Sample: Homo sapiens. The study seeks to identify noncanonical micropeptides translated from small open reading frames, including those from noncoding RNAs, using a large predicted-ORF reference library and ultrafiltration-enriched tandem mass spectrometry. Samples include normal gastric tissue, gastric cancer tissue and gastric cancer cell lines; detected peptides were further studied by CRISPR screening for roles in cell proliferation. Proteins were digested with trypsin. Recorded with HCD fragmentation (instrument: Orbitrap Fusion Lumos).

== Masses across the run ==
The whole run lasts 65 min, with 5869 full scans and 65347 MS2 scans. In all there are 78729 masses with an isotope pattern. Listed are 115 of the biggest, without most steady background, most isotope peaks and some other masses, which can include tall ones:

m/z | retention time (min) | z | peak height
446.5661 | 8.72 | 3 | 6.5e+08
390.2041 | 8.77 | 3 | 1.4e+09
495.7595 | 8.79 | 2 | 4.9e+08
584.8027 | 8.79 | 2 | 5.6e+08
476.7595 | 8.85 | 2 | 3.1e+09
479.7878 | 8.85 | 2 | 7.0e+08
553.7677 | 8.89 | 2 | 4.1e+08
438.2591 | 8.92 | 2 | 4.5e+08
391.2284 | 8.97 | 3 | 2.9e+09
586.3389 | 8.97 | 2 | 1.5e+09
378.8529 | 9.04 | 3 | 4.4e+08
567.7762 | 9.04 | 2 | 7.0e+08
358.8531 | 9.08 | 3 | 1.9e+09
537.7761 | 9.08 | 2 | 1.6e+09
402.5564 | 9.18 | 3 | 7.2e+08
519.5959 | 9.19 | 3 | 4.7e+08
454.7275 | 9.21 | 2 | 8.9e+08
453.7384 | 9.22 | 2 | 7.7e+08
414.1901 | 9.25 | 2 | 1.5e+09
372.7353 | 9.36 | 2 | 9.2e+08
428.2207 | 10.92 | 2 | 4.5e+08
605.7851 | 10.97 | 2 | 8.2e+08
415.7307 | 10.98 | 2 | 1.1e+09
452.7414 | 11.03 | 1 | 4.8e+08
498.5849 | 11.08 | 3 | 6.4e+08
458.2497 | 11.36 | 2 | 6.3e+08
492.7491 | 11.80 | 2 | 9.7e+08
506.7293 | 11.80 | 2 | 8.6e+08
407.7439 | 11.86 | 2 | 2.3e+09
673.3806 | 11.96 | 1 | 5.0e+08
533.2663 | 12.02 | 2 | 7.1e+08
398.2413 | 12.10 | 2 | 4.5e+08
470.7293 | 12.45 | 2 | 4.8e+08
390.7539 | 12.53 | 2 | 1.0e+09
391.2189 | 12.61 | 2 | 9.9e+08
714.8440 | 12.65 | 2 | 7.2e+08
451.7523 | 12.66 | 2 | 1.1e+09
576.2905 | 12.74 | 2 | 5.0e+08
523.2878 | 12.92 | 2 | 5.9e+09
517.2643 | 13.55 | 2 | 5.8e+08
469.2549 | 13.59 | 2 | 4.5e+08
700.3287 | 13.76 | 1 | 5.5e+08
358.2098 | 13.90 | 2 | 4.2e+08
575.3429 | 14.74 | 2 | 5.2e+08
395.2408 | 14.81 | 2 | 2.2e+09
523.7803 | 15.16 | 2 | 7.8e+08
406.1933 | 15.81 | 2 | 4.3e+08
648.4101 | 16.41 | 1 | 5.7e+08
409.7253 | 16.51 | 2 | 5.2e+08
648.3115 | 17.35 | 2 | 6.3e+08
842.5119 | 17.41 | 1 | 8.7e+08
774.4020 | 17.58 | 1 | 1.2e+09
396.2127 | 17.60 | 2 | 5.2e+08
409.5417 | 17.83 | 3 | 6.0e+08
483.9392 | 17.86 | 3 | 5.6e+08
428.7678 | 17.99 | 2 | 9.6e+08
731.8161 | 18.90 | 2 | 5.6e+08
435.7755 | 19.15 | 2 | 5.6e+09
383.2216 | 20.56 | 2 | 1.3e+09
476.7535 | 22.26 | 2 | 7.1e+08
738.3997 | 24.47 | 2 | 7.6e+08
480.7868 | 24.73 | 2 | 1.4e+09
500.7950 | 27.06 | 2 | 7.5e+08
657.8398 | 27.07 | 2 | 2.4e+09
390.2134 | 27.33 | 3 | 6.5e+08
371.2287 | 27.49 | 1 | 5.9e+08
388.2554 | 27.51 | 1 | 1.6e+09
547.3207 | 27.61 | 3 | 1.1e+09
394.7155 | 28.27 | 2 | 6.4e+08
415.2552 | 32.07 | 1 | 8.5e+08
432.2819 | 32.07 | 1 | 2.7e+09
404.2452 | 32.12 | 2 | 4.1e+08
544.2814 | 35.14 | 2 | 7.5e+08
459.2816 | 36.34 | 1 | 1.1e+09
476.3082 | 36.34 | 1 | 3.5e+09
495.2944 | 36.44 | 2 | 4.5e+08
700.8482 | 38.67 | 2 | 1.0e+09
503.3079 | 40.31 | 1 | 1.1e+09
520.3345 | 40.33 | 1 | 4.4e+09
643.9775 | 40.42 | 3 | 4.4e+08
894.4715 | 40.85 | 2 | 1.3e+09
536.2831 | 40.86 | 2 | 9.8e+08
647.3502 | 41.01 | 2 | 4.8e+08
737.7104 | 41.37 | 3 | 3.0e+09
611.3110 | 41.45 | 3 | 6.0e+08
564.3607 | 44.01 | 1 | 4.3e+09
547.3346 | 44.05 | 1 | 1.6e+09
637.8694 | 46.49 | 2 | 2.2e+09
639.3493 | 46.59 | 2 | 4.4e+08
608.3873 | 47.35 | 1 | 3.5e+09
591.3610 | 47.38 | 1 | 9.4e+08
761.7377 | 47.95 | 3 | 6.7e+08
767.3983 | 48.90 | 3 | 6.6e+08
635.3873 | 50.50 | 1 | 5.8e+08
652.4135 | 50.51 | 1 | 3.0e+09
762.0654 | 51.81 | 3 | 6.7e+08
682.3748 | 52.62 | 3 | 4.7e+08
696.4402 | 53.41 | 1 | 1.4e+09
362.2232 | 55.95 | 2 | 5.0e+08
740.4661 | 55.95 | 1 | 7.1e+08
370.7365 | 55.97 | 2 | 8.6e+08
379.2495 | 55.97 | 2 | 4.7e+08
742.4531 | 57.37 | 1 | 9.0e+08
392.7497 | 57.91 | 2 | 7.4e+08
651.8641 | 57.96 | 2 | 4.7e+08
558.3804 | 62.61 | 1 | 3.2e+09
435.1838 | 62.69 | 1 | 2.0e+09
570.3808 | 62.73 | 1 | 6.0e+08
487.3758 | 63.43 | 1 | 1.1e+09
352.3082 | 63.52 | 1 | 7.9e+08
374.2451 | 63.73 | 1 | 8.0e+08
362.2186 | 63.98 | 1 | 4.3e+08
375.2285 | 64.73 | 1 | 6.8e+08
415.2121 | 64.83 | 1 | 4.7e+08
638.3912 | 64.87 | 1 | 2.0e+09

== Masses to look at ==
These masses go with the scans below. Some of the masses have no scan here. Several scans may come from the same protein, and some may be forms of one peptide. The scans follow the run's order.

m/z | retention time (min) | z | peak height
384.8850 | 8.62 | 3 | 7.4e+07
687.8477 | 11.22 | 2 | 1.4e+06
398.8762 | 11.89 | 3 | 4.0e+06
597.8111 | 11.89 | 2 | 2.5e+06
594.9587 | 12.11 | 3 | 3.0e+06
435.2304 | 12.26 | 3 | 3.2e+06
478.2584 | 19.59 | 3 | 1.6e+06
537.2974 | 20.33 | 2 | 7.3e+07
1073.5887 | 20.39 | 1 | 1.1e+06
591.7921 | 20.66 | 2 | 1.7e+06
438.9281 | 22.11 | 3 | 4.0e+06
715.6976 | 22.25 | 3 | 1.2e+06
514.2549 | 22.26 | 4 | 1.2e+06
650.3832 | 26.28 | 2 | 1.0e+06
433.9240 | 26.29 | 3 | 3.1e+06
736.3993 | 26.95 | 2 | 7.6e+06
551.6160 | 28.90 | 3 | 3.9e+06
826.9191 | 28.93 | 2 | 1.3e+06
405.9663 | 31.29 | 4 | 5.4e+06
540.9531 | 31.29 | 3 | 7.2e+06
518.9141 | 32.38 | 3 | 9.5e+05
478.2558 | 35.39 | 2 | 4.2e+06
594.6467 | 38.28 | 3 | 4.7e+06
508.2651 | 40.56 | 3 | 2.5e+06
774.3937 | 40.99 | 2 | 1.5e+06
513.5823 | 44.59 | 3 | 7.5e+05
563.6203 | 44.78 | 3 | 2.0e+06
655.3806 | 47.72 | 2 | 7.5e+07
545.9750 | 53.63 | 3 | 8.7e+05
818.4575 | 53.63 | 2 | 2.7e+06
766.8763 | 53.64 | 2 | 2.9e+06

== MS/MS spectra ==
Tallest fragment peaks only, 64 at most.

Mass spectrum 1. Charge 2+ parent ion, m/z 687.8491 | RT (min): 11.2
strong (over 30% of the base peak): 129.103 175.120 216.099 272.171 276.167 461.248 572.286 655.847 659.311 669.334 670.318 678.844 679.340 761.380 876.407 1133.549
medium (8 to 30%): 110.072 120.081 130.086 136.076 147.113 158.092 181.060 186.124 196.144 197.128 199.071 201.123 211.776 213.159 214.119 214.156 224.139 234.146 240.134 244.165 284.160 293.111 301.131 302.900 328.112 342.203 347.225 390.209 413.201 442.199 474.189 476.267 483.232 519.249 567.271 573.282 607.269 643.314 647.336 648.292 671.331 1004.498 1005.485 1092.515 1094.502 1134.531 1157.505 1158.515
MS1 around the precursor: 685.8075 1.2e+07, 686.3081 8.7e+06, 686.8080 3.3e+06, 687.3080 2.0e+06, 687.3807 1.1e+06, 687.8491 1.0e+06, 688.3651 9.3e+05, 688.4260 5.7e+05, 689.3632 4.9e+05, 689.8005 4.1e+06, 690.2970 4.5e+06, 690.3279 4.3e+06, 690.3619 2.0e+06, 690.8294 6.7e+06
Suggested sequence: QIEKDLEEQSR, 99%
From: DCC-interacting protein 13-alpha (APPL1, Q9UKG1)
Marked peaks: 158.092 (y1-NH3+), 175.120 (y1+), 214.156 (a2+), 224.139 (b2-H2O+), 390.209 (y3+), 519.249 (y4+), 567.271 (y9++), 648.292 (y5+), 678.844 (prec-H2O++), 679.340 (prec-NH3++), 761.380 (y6+), 876.407 (y7+), 1004.498 (y8+), 1133.549 (y9+)

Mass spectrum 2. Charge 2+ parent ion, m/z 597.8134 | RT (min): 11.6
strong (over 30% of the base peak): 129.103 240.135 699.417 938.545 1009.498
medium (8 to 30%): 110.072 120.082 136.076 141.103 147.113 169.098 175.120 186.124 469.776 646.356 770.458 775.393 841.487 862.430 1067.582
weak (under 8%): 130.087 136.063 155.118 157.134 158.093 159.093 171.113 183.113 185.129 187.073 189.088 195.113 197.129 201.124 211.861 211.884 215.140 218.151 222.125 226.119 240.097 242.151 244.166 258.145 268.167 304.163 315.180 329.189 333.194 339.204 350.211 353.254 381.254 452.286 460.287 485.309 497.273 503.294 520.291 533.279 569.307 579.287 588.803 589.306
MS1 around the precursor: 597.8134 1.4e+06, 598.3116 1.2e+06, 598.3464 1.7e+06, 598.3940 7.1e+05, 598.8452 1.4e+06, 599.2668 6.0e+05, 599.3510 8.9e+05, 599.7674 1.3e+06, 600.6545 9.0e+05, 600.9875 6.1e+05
Suggested sequence: GKFSEGEATLR, 99%
From: Glutamine--tRNA ligase (QARS1, P47897)
Marked peaks: 120.082 (immonium F), 158.093 (y1-NH3+), 169.098 (b2-NH3+), 175.120 (y1+), 186.124 (b2+), 315.180 (b3-H2O+), 333.194 (b3+), 460.287 (y4+), 569.307 (y10++), 588.803 (prec-H2O++), 589.306 (prec-NH3++), 646.356 (y6+), 775.393 (y7+), 862.430 (y8+), 1009.498 (y9+)

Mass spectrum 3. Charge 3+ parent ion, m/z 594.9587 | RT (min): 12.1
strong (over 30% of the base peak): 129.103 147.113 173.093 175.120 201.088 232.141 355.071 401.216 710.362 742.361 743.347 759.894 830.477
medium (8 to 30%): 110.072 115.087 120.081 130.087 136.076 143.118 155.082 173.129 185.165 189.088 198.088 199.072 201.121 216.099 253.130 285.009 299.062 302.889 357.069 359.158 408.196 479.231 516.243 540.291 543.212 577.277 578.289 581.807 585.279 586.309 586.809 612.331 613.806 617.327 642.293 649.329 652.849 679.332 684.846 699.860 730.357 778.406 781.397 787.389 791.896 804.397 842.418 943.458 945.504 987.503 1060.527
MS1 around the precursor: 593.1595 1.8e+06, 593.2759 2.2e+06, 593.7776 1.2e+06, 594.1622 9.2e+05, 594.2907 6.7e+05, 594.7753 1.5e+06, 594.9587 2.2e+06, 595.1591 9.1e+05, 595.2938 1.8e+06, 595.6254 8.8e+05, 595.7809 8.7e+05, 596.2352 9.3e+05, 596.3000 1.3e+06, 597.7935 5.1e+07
Suggested sequence: AEVDAAM(+15.99)AARPHSIDGR, 99%
From: Heterogeneous nuclear ribonucleoproteins A2/B1 (HNRNPA2B1, P22626)
Marked peaks: 110.072 (immonium H), 173.093 (a2+), 175.120 (y1+), 201.088 (b2+), 232.141 (y2+), 540.291 (y10++), 581.807 (y11-CH4SO++), 613.806 (y11++), 617.327 (y12-CH4SO++), 649.329 (y12++), 652.849 (y13-CH4SO++), 684.846 (y13++), 710.362 (y14-CH4SO++), 742.361 (y14++), 759.894 (y15-CH4SO++), 781.397 (y7+), 791.896 (y15++)

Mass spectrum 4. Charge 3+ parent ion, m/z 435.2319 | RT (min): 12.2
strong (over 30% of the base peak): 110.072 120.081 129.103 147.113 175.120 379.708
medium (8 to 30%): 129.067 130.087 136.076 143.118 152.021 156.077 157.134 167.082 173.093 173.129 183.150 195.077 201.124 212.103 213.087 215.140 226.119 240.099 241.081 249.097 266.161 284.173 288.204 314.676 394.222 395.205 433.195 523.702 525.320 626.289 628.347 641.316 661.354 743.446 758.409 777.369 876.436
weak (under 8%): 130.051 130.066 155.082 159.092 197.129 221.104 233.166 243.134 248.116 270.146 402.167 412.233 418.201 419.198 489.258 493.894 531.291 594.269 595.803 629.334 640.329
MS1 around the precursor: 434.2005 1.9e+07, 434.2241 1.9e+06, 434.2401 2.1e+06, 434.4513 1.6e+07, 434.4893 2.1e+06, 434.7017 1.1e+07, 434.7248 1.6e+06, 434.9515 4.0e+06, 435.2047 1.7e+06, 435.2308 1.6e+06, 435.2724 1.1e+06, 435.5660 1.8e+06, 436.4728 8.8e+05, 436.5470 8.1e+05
Suggested sequence: LADKVNSSWQR, 90%
From: Pyridoxal phosphate homeostasis protein (PLPBP, O94903)
Marked peaks: 157.134 (a2+), 159.092 (immonium W), 175.120 (y1+), 489.258 (y3+), 595.803 (y10++), 777.369 (y6+), 876.436 (y7+)

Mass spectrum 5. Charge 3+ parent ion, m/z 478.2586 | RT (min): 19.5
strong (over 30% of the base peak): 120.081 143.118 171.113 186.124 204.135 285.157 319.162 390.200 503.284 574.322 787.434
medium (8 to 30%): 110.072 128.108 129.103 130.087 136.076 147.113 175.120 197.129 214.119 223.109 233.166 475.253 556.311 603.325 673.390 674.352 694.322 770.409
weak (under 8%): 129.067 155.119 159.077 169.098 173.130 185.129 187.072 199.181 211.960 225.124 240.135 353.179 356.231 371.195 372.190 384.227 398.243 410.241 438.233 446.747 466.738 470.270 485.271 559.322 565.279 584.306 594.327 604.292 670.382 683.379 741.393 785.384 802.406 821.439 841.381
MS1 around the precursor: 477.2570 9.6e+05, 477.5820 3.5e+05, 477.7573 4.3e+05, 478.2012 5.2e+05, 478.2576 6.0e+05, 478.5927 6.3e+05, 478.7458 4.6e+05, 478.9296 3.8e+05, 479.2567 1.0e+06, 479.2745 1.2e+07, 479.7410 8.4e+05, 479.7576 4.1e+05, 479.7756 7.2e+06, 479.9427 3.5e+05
Suggested sequence: QIEIQFAQGDRK, 90%
From: Serine/arginine-rich splicing factor 10 (SRSF10, O75494) (or a close relative)
Marked peaks: 120.081 (immonium F), 129.103 (y1-H2O+), 130.087 (y1-NH3+), 147.113 (y1+), 225.124 (b2-NH3+), 353.179 (b3-H2O+), 371.195 (b3+), 466.738 (y8-NH3++), 475.253 (y8++), 594.327 (b5-H2O+), 603.325 (y5+), 674.352 (y6+), 741.393 (b6-H2O+), 821.439 (y7+)

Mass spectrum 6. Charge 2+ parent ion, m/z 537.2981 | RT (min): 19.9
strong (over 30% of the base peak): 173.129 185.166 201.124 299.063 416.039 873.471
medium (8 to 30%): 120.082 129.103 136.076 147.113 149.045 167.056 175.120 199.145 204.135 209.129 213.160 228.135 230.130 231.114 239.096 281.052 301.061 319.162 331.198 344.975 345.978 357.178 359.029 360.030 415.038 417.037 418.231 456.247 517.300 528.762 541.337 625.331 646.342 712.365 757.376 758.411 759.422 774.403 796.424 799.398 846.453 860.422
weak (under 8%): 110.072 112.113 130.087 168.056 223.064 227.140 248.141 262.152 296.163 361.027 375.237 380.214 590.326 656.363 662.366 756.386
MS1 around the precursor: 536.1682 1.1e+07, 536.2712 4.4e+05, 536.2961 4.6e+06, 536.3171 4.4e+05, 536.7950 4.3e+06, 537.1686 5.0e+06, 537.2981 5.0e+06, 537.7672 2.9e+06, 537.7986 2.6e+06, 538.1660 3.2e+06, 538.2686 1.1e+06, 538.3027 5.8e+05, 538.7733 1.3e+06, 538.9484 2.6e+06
Suggested sequence: TVVQEVVDGK, 99%
From: Keratin, type I cytoskeletal 20 (KRT20, P35900) (or a close relative)
Marked peaks: 129.103 (y1-H2O+), 130.087 (y1-NH3+), 147.113 (y1+), 173.129 (a2+), 201.124 (b2+), 204.135 (y2+), 319.162 (y3+), 357.178 (int. VQE), 418.231 (y4+), 456.247 (int. VVQE), 517.300 (y5+), 646.342 (y6+), 656.363 (b6+), 756.386 (y7-H2O+), 757.376 (y7-NH3+), 774.403 (y7+), 873.471 (y8+)

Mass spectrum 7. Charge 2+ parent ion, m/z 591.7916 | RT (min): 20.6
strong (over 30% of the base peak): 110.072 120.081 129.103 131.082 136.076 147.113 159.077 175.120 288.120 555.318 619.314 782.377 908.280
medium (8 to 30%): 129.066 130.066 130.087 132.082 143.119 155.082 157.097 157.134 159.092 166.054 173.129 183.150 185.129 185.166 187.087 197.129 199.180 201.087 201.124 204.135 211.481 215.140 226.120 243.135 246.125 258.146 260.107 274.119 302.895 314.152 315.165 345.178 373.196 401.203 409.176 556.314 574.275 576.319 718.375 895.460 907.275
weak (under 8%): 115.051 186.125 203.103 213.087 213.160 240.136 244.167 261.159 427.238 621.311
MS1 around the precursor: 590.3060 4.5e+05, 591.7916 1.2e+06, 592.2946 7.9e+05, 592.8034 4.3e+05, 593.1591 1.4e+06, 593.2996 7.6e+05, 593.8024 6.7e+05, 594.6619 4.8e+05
Suggested sequence: SAEIYPIM(+15.99)DK, 99%
From: Caspase-1 (CASP1, P29466)
Marked peaks: 129.103 (y1-H2O+), 130.087 (y1-NH3+), 131.082 (a2+), 136.076 (immonium Y), 147.113 (y1+), 159.077 (b2+), 288.120 (b3+), 345.178 (y3-CH4SO+), 401.203 (b4+), 409.176 (y3+), 555.318 (y5-CH4SO+), 619.314 (y5+), 718.375 (y6-CH4SO+), 782.377 (y6+), 895.460 (y7+)

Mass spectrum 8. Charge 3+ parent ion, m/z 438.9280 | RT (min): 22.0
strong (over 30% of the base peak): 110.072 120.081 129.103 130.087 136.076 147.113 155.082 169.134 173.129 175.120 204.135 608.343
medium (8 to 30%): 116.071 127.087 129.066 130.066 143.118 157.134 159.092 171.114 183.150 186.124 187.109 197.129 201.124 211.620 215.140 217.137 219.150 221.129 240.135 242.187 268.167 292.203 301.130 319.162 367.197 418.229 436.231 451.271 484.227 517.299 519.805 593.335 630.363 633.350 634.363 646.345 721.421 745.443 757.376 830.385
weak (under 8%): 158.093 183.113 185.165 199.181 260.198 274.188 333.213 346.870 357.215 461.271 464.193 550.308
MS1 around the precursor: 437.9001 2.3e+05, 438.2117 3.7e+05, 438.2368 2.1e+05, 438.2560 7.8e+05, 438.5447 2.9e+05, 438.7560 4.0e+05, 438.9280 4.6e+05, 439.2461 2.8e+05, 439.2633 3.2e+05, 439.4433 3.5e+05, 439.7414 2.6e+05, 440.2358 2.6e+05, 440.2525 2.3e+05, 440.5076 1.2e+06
Compared with scan 6, this peptide measures about 241.18 Da heavier. Recurring here: that scan's y1+, y2+, y3+, y4+, y5+ and y6+.
Suggested sequence: IKTVVQEVVDGK, 99%
From: Keratin, type I cytoskeletal 20 (KRT20, P35900) (or a close relative)
Marked peaks: 129.103 (y1-H2O+), 130.087 (y1-NH3+), 147.113 (y1+), 186.124 (y2-H2O+), 187.109 (y2-NH3+), 204.135 (y2+), 242.187 (b2+), 319.162 (y3+), 418.229 (y4+), 517.299 (y5+), 646.345 (y6+), 757.376 (y7-NH3+)

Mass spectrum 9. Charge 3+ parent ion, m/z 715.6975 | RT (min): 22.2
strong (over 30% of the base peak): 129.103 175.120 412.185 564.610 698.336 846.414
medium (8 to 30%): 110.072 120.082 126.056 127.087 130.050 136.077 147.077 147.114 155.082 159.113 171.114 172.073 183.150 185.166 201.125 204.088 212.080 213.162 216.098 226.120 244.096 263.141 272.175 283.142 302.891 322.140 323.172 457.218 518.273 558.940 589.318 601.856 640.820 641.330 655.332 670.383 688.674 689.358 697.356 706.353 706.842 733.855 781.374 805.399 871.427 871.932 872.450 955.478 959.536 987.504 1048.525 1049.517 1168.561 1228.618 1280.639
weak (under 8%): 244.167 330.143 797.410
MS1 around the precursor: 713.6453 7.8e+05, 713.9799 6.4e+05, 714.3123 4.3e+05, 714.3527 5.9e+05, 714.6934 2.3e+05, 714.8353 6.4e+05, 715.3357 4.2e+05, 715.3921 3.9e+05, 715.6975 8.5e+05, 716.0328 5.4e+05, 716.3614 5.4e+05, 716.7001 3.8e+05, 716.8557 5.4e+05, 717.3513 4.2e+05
Suggested sequence: SVGPLPQADPEVGTAAHQTNR, 90%
From: Melanophilin (MLPH, Q9BV36)
Marked peaks: 110.072 (immonium H), 159.113 (a2+), 175.120 (y1+), 226.120 (b3-H2O+), 323.172 (b4-H2O+), 412.185 (int. PQAD), 518.273 (y4+), 640.820 (y12++), 655.332 (y5+), 698.336 (y13++), 733.855 (y14++), 797.410 (y7+), 805.399 (b17-H2O++), 846.414 (y16++), 955.478 (y9+), 1280.639 (y12+)

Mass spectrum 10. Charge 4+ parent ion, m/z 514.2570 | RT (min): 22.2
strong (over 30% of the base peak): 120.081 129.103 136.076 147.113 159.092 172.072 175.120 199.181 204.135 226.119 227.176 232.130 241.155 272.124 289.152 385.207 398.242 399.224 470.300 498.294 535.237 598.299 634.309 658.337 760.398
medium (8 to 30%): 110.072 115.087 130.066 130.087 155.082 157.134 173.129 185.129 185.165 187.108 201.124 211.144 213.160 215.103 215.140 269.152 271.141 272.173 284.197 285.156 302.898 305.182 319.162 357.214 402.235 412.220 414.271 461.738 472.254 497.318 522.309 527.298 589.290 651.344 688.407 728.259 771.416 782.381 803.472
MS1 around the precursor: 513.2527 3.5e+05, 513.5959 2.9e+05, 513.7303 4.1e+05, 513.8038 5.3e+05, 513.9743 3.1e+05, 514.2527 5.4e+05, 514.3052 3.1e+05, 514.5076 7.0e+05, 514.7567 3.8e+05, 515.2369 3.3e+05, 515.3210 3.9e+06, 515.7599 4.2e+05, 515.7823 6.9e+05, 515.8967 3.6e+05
Suggested sequence: IDRGETHLWSPQVSEDGK, 90%
From: PDZ and LIM domain protein 3 (PDLIM3, Q53GG5)
Marked peaks: 110.072 (immonium H), 129.103 (y1-H2O+), 130.087 (y1-NH3+), 147.113 (y1+), 159.092 (immonium W), 187.108 (y2-NH3+), 201.124 (a2+), 204.135 (y2+), 319.162 (y3+), 412.220 (int. SPQV), 461.738 (b8++), 535.237 (y5+), 589.290 (b10-H2O++), 598.299 (b10++), 634.309 (y6+), 760.398 (b13++)

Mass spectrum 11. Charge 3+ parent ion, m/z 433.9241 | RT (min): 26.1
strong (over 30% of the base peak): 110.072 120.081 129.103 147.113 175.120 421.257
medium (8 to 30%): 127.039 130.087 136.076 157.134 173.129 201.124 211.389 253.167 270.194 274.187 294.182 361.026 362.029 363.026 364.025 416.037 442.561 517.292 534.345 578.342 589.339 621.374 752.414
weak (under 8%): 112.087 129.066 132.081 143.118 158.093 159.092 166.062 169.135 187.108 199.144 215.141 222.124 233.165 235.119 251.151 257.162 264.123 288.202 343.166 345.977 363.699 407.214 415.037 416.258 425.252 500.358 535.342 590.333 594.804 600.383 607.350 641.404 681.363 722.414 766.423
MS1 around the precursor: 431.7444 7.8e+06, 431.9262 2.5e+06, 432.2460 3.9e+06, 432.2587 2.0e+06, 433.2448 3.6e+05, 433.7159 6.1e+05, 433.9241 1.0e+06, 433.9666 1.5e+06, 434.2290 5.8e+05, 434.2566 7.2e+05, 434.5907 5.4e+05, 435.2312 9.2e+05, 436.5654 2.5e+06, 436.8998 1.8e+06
Suggested sequence: LRPPNTSLFVR, 99%
From: Serine/arginine-rich splicing factor 10 (SRSF10, O75494)
Marked peaks: 112.087 (immonium R-NH3), 120.081 (immonium F), 158.093 (y1-NH3+), 175.120 (y1+), 253.167 (b2-NH3+), 257.162 (y2-NH3+), 270.194 (b2+), 274.187 (y2+), 421.257 (y3+), 534.345 (y4+), 578.342 (b5+), 621.374 (y5+), 722.414 (y6+), 766.423 (b7+)

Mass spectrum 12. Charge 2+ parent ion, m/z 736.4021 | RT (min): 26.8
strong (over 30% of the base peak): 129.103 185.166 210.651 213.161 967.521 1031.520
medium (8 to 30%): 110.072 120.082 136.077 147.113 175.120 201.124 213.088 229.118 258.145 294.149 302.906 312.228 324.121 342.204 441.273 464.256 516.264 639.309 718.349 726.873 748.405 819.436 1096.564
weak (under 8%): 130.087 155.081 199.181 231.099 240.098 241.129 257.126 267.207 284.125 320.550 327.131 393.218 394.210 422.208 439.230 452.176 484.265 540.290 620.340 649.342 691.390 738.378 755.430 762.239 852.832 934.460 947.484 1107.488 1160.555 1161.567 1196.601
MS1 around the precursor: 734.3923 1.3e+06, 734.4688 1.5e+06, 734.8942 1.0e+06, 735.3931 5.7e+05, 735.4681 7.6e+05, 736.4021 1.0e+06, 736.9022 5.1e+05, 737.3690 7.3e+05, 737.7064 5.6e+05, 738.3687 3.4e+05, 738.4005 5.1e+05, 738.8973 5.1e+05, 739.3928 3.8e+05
Suggested sequence: VLVEPDAGAGVAVM(+15.99)K, 99%
From: Enoyl-CoA delta isomerase 1, mitochondrial (ECI1, P42126)
Marked peaks: 129.103 (y1-H2O+), 130.087 (y1-NH3+), 147.113 (y1+), 185.166 (a2+), 201.124 (int. VE-CO), 213.088 (int. PD), 213.161 (b2+), 229.118 (int. VE), 257.126 (int. AGAG), 284.125 (int. PDA), 294.149 (y2+), 312.228 (b3+), 342.204 (int. LVE), 393.218 (y3+), 441.273 (b4+), 464.256 (y4+), 484.265 (y11-CH4SO++), 516.264 (y11++), 620.340 (y6+), 691.390 (y7+), 748.405 (y8+), 819.436 (y9+), 934.460 (y10+), 967.521 (y11-CH4SO+), 1031.520 (y11+), 1096.564 (y12-CH4SO+), 1160.555 (y12+), 1161.567 (y12+ isotope)

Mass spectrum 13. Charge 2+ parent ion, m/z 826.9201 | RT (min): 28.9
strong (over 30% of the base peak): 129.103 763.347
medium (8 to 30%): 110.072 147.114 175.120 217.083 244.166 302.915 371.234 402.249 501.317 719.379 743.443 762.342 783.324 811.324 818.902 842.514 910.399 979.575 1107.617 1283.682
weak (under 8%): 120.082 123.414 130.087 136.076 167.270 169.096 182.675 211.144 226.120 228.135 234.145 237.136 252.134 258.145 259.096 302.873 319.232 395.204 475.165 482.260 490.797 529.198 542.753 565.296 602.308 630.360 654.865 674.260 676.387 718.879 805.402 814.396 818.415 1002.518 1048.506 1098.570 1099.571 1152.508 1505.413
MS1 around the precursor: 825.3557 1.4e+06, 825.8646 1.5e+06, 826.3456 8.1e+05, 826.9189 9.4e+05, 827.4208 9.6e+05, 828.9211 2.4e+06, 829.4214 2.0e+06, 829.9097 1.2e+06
Suggested sequence: TDEEAQHVLEVVQR, 99%
From: Melanophilin (MLPH, Q9BV36)
Marked peaks: 110.072 (immonium H), 175.120 (y1+), 217.083 (b2+), 402.249 (y3+), 475.165 (b4+), 501.317 (y4+), 630.360 (y5+), 674.260 (b6+), 718.879 (y12++), 743.443 (y6+), 783.324 (a7+), 811.324 (b7+), 818.415 (prec-NH3++), 842.514 (y7+), 910.399 (b8+), 979.575 (y8+), 1107.617 (y9+), 1152.508 (b10+)

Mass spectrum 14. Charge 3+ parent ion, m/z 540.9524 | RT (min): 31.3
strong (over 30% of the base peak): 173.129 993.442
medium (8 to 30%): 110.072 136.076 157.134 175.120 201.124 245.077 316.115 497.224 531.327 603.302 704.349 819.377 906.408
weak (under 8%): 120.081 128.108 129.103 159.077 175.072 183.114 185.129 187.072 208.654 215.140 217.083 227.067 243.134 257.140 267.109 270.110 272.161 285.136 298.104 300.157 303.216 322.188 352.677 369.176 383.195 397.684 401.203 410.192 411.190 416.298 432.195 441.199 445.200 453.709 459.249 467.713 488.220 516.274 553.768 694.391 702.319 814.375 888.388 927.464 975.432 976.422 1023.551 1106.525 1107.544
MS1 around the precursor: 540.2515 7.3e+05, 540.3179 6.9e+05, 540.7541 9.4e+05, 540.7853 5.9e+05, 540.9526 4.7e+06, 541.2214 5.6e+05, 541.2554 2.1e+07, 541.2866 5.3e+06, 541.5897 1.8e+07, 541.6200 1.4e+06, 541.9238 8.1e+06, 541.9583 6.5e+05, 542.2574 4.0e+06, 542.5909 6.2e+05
Suggested sequence: ALEHFTDLYDIKR, 99%
From: Clathrin heavy chain 1 (CLTC, Q00610)
Marked peaks: 110.072 (immonium H), 120.081 (immonium F), 136.076 (immonium Y), 157.134 (a2+), 175.120 (y1+), 185.129 (b2+), 208.654 (y3++), 303.216 (y2+), 416.298 (y3+), 531.327 (y4+), 694.391 (y5+), 814.375 (b7+), 927.464 (b8+), 1023.551 (y8+)
Looks chimeric with: SLEDALSSDTSGHFR, 3+, precursor 541.26. Ions: 201.124 (b2+), 322.188 (y2+), 459.249 (y3+), 603.302 (y5+), 704.349 (y6+), 819.377 (y7+), 906.408 (y8+), 993.442 (y9+), 1106.525 (y10+)

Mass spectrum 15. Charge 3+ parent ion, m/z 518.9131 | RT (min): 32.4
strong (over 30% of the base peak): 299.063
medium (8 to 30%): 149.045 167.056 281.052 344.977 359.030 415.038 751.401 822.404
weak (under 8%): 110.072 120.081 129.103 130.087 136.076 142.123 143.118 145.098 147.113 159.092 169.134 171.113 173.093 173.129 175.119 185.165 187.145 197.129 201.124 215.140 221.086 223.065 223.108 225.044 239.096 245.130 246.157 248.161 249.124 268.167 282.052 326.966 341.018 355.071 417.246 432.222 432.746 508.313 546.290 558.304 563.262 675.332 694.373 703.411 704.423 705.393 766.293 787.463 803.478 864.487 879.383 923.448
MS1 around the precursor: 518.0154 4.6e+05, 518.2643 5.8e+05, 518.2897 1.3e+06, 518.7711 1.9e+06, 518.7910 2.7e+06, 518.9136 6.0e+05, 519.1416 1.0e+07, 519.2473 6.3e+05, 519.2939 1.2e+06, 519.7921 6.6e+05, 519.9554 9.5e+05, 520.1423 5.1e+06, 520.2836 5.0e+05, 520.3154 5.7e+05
Suggested sequence: YHFNM(+15.99)GLLMGEAR, 90%
From: Glutamine--tRNA ligase (QARS1, P47897)
Marked peaks: 110.072 (immonium H), 120.081 (immonium F), 136.076 (immonium Y), 175.119 (y1+), 246.157 (y2+), 432.222 (y4+), 563.262 (y5+), 766.293 (b6+), 879.383 (b7+)
Looks chimeric with: LTFEELER, 2+, precursor 518.77. Ions: 215.140 (b2+), 417.246 (y3+), 546.290 (y4+), 675.332 (y5+), 822.404 (y6+), 923.448 (y7+)

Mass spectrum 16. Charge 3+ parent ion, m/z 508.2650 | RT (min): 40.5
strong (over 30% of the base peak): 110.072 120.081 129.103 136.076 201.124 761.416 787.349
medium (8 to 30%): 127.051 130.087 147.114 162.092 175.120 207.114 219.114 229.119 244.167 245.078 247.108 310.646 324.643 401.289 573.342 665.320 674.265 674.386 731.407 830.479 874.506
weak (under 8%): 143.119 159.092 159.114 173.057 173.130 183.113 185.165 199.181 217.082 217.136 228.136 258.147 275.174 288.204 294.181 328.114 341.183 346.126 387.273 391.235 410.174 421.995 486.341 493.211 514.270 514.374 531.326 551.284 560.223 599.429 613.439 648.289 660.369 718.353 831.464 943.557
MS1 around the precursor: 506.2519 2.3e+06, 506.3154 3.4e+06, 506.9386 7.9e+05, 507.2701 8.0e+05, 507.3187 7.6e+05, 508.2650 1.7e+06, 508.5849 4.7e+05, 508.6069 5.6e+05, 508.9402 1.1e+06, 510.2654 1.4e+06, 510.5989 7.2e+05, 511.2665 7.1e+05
Suggested sequence: FSTDELVAEVEKR, 95%
From: Clathrin heavy chain 1 (CLTC, Q00610) (or a close relative)
Marked peaks: 120.081 (immonium F), 175.120 (y1+), 207.114 (a2+), 328.114 (int. TDE-H2O), 346.126 (int. TDE), 531.326 (y4+), 660.369 (y5+), 731.407 (y6+), 830.479 (y7+), 943.557 (y8+)

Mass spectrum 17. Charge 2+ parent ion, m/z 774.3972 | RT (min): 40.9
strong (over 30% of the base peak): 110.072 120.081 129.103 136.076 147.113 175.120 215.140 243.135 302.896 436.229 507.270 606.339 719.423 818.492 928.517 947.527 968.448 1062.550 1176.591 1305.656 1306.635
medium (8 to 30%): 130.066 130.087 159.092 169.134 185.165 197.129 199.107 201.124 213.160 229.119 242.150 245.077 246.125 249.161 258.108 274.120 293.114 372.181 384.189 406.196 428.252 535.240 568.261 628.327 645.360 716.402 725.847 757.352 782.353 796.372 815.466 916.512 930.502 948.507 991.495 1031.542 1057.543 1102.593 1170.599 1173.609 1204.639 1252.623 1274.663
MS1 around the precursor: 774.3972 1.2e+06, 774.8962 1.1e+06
Suggested sequence: SWTAADTVAQITQR, 99%
From: HLA class I histocompatibility antigen, alpha chain F (HLA-F, P30511)
Marked peaks: 159.092 (immonium W), 175.120 (y1+), 246.125 (a2+), 274.120 (b2+), 507.270 (y9-H2O++), 628.327 (y5-NH3+), 645.360 (y5+), 716.402 (y6+), 815.466 (y7+), 916.512 (y8+), 1031.542 (y9+), 1102.593 (y10+), 1173.609 (y11+), 1274.663 (y12+)

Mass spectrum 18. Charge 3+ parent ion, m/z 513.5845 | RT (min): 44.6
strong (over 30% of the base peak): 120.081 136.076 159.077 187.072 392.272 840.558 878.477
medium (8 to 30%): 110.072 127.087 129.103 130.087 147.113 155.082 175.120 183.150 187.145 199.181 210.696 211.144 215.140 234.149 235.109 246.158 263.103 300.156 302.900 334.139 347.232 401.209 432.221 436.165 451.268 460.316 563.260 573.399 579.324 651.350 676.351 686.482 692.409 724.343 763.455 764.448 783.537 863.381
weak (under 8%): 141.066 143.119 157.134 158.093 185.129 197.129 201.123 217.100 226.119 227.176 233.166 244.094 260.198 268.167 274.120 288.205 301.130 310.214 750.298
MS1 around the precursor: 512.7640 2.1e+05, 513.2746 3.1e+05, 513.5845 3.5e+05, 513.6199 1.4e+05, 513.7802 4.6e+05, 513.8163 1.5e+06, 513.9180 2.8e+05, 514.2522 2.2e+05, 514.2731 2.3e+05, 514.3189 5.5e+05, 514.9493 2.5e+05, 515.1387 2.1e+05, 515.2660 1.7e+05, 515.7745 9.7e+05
Compared with scan 15, the neutral mass is about 15.99 Da lighter. Recurring here: that scan's y1+, y2+, y4+ and y5+. Moved by the same mass: that scan's b6+ to 750.298, b7+ to 863.381.
Suggested sequence: YHFNMGLLMGEAR, 99%
From: Glutamine--tRNA ligase (QARS1, P47897)
Marked peaks: 110.072 (immonium H), 120.081 (immonium F), 136.076 (immonium Y), 158.093 (y1-NH3+), 175.120 (y1+), 246.158 (y2+), 301.130 (b2+), 432.221 (y4+), 563.260 (y5+), 676.351 (y6+), 750.298 (b6+), 863.381 (b7+)
Looks chimeric with: DAGPLLISLK, 2+, precursor 513.82. Ions: 147.113 (y1+), 187.072 (b2+), 244.094 (b3+), 260.198 (y2+), 347.232 (y3+), 460.316 (y4+), 573.399 (y5+), 686.482 (y6+), 783.537 (y7+), 840.558 (y8+)

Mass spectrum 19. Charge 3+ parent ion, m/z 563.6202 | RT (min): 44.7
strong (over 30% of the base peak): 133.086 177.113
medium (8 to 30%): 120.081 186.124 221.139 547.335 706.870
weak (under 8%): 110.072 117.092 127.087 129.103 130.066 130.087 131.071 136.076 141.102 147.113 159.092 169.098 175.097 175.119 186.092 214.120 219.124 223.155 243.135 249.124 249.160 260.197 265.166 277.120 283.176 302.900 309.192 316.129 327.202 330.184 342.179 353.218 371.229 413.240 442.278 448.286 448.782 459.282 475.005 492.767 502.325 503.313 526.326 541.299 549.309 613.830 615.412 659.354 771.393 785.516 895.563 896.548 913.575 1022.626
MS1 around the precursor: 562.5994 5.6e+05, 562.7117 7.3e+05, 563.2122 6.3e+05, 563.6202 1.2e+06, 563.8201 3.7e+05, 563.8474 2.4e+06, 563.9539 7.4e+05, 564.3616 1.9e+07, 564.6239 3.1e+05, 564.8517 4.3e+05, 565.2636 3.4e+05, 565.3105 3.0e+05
Suggested sequence: FEWELPLDEAQRR, 99%
From: Extended synaptotagmin-1 (ESYT1, Q9BSJ8)
Marked peaks: 120.081 (immonium F), 159.092 (immonium W), 175.119 (y1+), 249.124 (a2+), 277.120 (b2+), 330.184 (y5++), 459.282 (y3+), 492.767 (y8++), 549.309 (y9++), 613.830 (y10++), 706.870 (y11++), 771.393 (y12++)
Looks chimeric with: NVQGIIEILK, 2+, precursor 563.85. Ions: 147.113 (y1+), 214.120 (b2+), 260.197 (y2+), 342.179 (b3+), 502.325 (y4+), 615.412 (y5+), 785.516 (y7+), 913.575 (y8+)

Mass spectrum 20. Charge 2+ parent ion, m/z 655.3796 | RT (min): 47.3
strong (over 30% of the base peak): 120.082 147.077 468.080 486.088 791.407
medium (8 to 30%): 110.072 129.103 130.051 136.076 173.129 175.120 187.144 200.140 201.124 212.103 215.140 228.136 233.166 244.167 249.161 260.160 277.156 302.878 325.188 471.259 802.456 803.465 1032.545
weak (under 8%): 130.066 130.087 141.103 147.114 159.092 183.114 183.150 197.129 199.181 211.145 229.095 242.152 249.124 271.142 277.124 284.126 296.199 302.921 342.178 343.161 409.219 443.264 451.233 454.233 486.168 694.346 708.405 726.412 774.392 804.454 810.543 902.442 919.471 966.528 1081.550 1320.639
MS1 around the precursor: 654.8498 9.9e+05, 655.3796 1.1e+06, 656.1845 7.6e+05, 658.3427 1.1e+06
Suggested sequence: EKGRLLSHIEK, 65%
From: Cilium assembly protein DZIP1 (DZIP1, Q86YF9), if the peptide is right
Marked peaks: 110.072 (immonium H), 129.103 (y1-H2O+), 130.087 (y1-NH3+), 147.114 (y1+), 454.233 (b4-NH3+), 471.259 (b4+), 708.405 (y6-H2O+), 726.412 (y6+)

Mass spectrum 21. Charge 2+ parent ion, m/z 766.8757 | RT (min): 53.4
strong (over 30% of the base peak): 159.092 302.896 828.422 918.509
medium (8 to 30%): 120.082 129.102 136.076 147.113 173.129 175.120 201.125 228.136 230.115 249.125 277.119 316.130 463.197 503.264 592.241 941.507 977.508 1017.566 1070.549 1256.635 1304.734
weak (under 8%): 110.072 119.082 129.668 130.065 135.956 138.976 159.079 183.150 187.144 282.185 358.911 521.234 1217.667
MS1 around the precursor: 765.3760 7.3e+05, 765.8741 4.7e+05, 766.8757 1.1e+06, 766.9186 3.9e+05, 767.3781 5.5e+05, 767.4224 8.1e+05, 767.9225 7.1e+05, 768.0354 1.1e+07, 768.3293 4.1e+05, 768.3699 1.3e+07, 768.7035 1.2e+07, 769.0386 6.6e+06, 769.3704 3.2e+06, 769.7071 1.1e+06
Suggested sequence: FEWELPLDEAQR, 99%
From: Extended synaptotagmin-1 (ESYT1, Q9BSJ8)
Marked peaks: 120.082 (immonium F), 159.092 (immonium W), 175.120 (y1+), 249.125 (a2+), 277.119 (b2+), 316.130 (int. EW), 463.197 (b3+), 503.264 (y4+), 592.241 (b4+), 828.422 (y7+), 941.507 (y8+), 1070.549 (y9+), 1256.635 (y10+)

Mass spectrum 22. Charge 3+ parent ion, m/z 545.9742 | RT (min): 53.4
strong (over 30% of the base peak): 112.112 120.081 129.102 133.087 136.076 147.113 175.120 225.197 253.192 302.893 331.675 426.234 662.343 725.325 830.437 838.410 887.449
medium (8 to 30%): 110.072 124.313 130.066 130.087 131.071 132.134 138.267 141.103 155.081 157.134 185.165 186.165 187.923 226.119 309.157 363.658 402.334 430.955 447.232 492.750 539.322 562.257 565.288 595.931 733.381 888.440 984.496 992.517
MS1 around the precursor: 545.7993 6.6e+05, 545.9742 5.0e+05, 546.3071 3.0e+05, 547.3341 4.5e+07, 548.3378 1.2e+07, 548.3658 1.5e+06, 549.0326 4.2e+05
Suggested sequence: PQTVILPGPAPWGFR, 99%
From: PDZ and LIM domain protein 3 (PDLIM3, Q53GG5)
Marked peaks: 120.081 (immonium F), 175.120 (y1+), 226.119 (b2+), 309.157 (b3-H2O+), 331.675 (y5++), 426.234 (b4+), 492.750 (y9++), 539.322 (b5+), 565.288 (y4+), 662.343 (y5+), 733.381 (y6+), 830.437 (y7+), 887.449 (y8+), 984.496 (y9+)

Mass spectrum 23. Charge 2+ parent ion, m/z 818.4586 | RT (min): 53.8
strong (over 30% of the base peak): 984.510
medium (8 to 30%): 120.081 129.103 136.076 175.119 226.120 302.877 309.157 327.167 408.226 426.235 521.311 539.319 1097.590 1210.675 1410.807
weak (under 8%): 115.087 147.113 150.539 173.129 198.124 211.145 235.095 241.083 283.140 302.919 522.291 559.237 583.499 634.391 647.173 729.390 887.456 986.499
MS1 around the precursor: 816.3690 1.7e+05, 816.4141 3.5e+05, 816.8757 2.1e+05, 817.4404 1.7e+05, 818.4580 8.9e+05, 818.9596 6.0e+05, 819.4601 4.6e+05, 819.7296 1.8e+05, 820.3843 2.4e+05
Same neutral mass as scan 22, at another charge and at about the same time. The peaks in common include that scan's b2+, b4+, b5+, y1+, y8+ and y9+.
Suggested sequence: PQTVILPGPAPWGFR, 99%
From: PDZ and LIM domain protein 3 (PDLIM3, Q53GG5)
Marked peaks: 120.081 (immonium F), 175.119 (y1+), 198.124 (a2+), 211.145 (int. LP), 226.120 (b2+), 309.157 (b3-H2O+), 327.167 (b3+), 408.226 (b4-H2O+), 426.235 (b4+), 521.311 (b5-H2O+), 522.291 (b5-NH3+), 539.319 (b5+), 634.391 (b6-H2O+), 887.456 (y8+), 984.510 (y9+), 1097.590 (y10+), 1210.675 (y11+), 1410.807 (y13+)

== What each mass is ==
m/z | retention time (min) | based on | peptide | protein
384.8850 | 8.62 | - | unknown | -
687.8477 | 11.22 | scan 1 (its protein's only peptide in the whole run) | QIEKDLEEQSR | APPL1 (rests on one peptide)
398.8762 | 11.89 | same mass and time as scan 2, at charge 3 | GKFSEGEATLR | QARS1
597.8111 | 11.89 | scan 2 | GKFSEGEATLR | QARS1
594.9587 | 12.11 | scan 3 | AEVDAAM(+15.99)AARPHSIDGR | HNRNPA2B1
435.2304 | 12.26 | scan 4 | LADKVNSSWQR | PLPBP
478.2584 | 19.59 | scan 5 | QIEIQFAQGDRK | SRSF10 (or a close relative)
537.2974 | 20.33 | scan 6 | TVVQEVVDGK | KRT20 (or a close relative)
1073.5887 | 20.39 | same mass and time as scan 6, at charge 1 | TVVQEVVDGK | KRT20 (or a close relative)
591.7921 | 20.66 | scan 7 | SAEIYPIM(+15.99)DK | CASP1
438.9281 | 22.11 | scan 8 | IKTVVQEVVDGK | KRT20 (or a close relative)
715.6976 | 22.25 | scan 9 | SVGPLPQADPEVGTAAHQTNR | MLPH
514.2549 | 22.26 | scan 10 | IDRGETHLWSPQVSEDGK | PDLIM3
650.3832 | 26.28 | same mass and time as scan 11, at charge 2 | LRPPNTSLFVR | SRSF10
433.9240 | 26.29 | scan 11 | LRPPNTSLFVR | SRSF10
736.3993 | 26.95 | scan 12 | VLVEPDAGAGVAVM(+15.99)K | ECI1
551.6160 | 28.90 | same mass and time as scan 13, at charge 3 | TDEEAQHVLEVVQR | MLPH
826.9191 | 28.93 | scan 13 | TDEEAQHVLEVVQR | MLPH
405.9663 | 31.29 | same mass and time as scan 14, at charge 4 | ALEHFTDLYDIKR | CLTC
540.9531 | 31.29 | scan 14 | ALEHFTDLYDIKR | CLTC
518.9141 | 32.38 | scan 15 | YHFNM(+15.99)GLLMGEAR | QARS1
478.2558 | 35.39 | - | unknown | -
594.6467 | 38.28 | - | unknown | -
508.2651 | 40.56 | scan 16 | FSTDELVAEVEKR | CLTC (or a close relative)
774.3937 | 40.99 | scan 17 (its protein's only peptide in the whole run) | SWTAADTVAQITQR | HLA-F (rests on one peptide)
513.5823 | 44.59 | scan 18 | YHFNMGLLMGEAR | QARS1
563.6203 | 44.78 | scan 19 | FEWELPLDEAQRR | ESYT1
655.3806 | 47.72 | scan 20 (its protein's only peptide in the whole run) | EKGRLLSHIEK (uncertain) | DZIP1, if the peptide is right (rests on one peptide)
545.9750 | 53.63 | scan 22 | PQTVILPGPAPWGFR | PDLIM3
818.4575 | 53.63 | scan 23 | PQTVILPGPAPWGFR | PDLIM3
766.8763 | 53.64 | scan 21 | FEWELPLDEAQR | ESYT1

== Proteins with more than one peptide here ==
- Scans 2, 15 and 18: 2 peptides of Glutamine--tRNA ligase (QARS1, P47897). These scans cover residues 142-154 and 393-403 of its 775 residues.
- Scans 5 and 11: 2 peptides of Serine/arginine-rich splicing factor 10 (SRSF10, O75494). These scans cover residues 5-15 and 80-91 of its 262 residues. 1 of the peptides could also come from a close relative.
- Scans 6 and 8: 2 peptides of Keratin, type I cytoskeletal 20 (KRT20, P35900). These scans cover residues 400-411 of its 424 residues.
- Scans 9 and 13: 2 peptides of Melanophilin (MLPH, Q9BV36). These scans cover residues 11-24 and 420-440 of its 600 residues.
- Scans 10, 22 and 23: 2 peptides of PDZ and LIM domain protein 3 (PDLIM3, Q53GG5). These scans cover residues 2-16 and 80-97 of its 364 residues.
- Scans 14 and 16: 2 peptides of Clathrin heavy chain 1 (CLTC, Q00610). These scans cover residues 626-638 and 840-852 of its 1675 residues. 1 of the peptides could also come from a close relative.
- Scans 19 and 21: 2 peptides of Extended synaptotagmin-1 (ESYT1, Q9BSJ8). These scans cover residues 1041-1053 of its 1104 residues.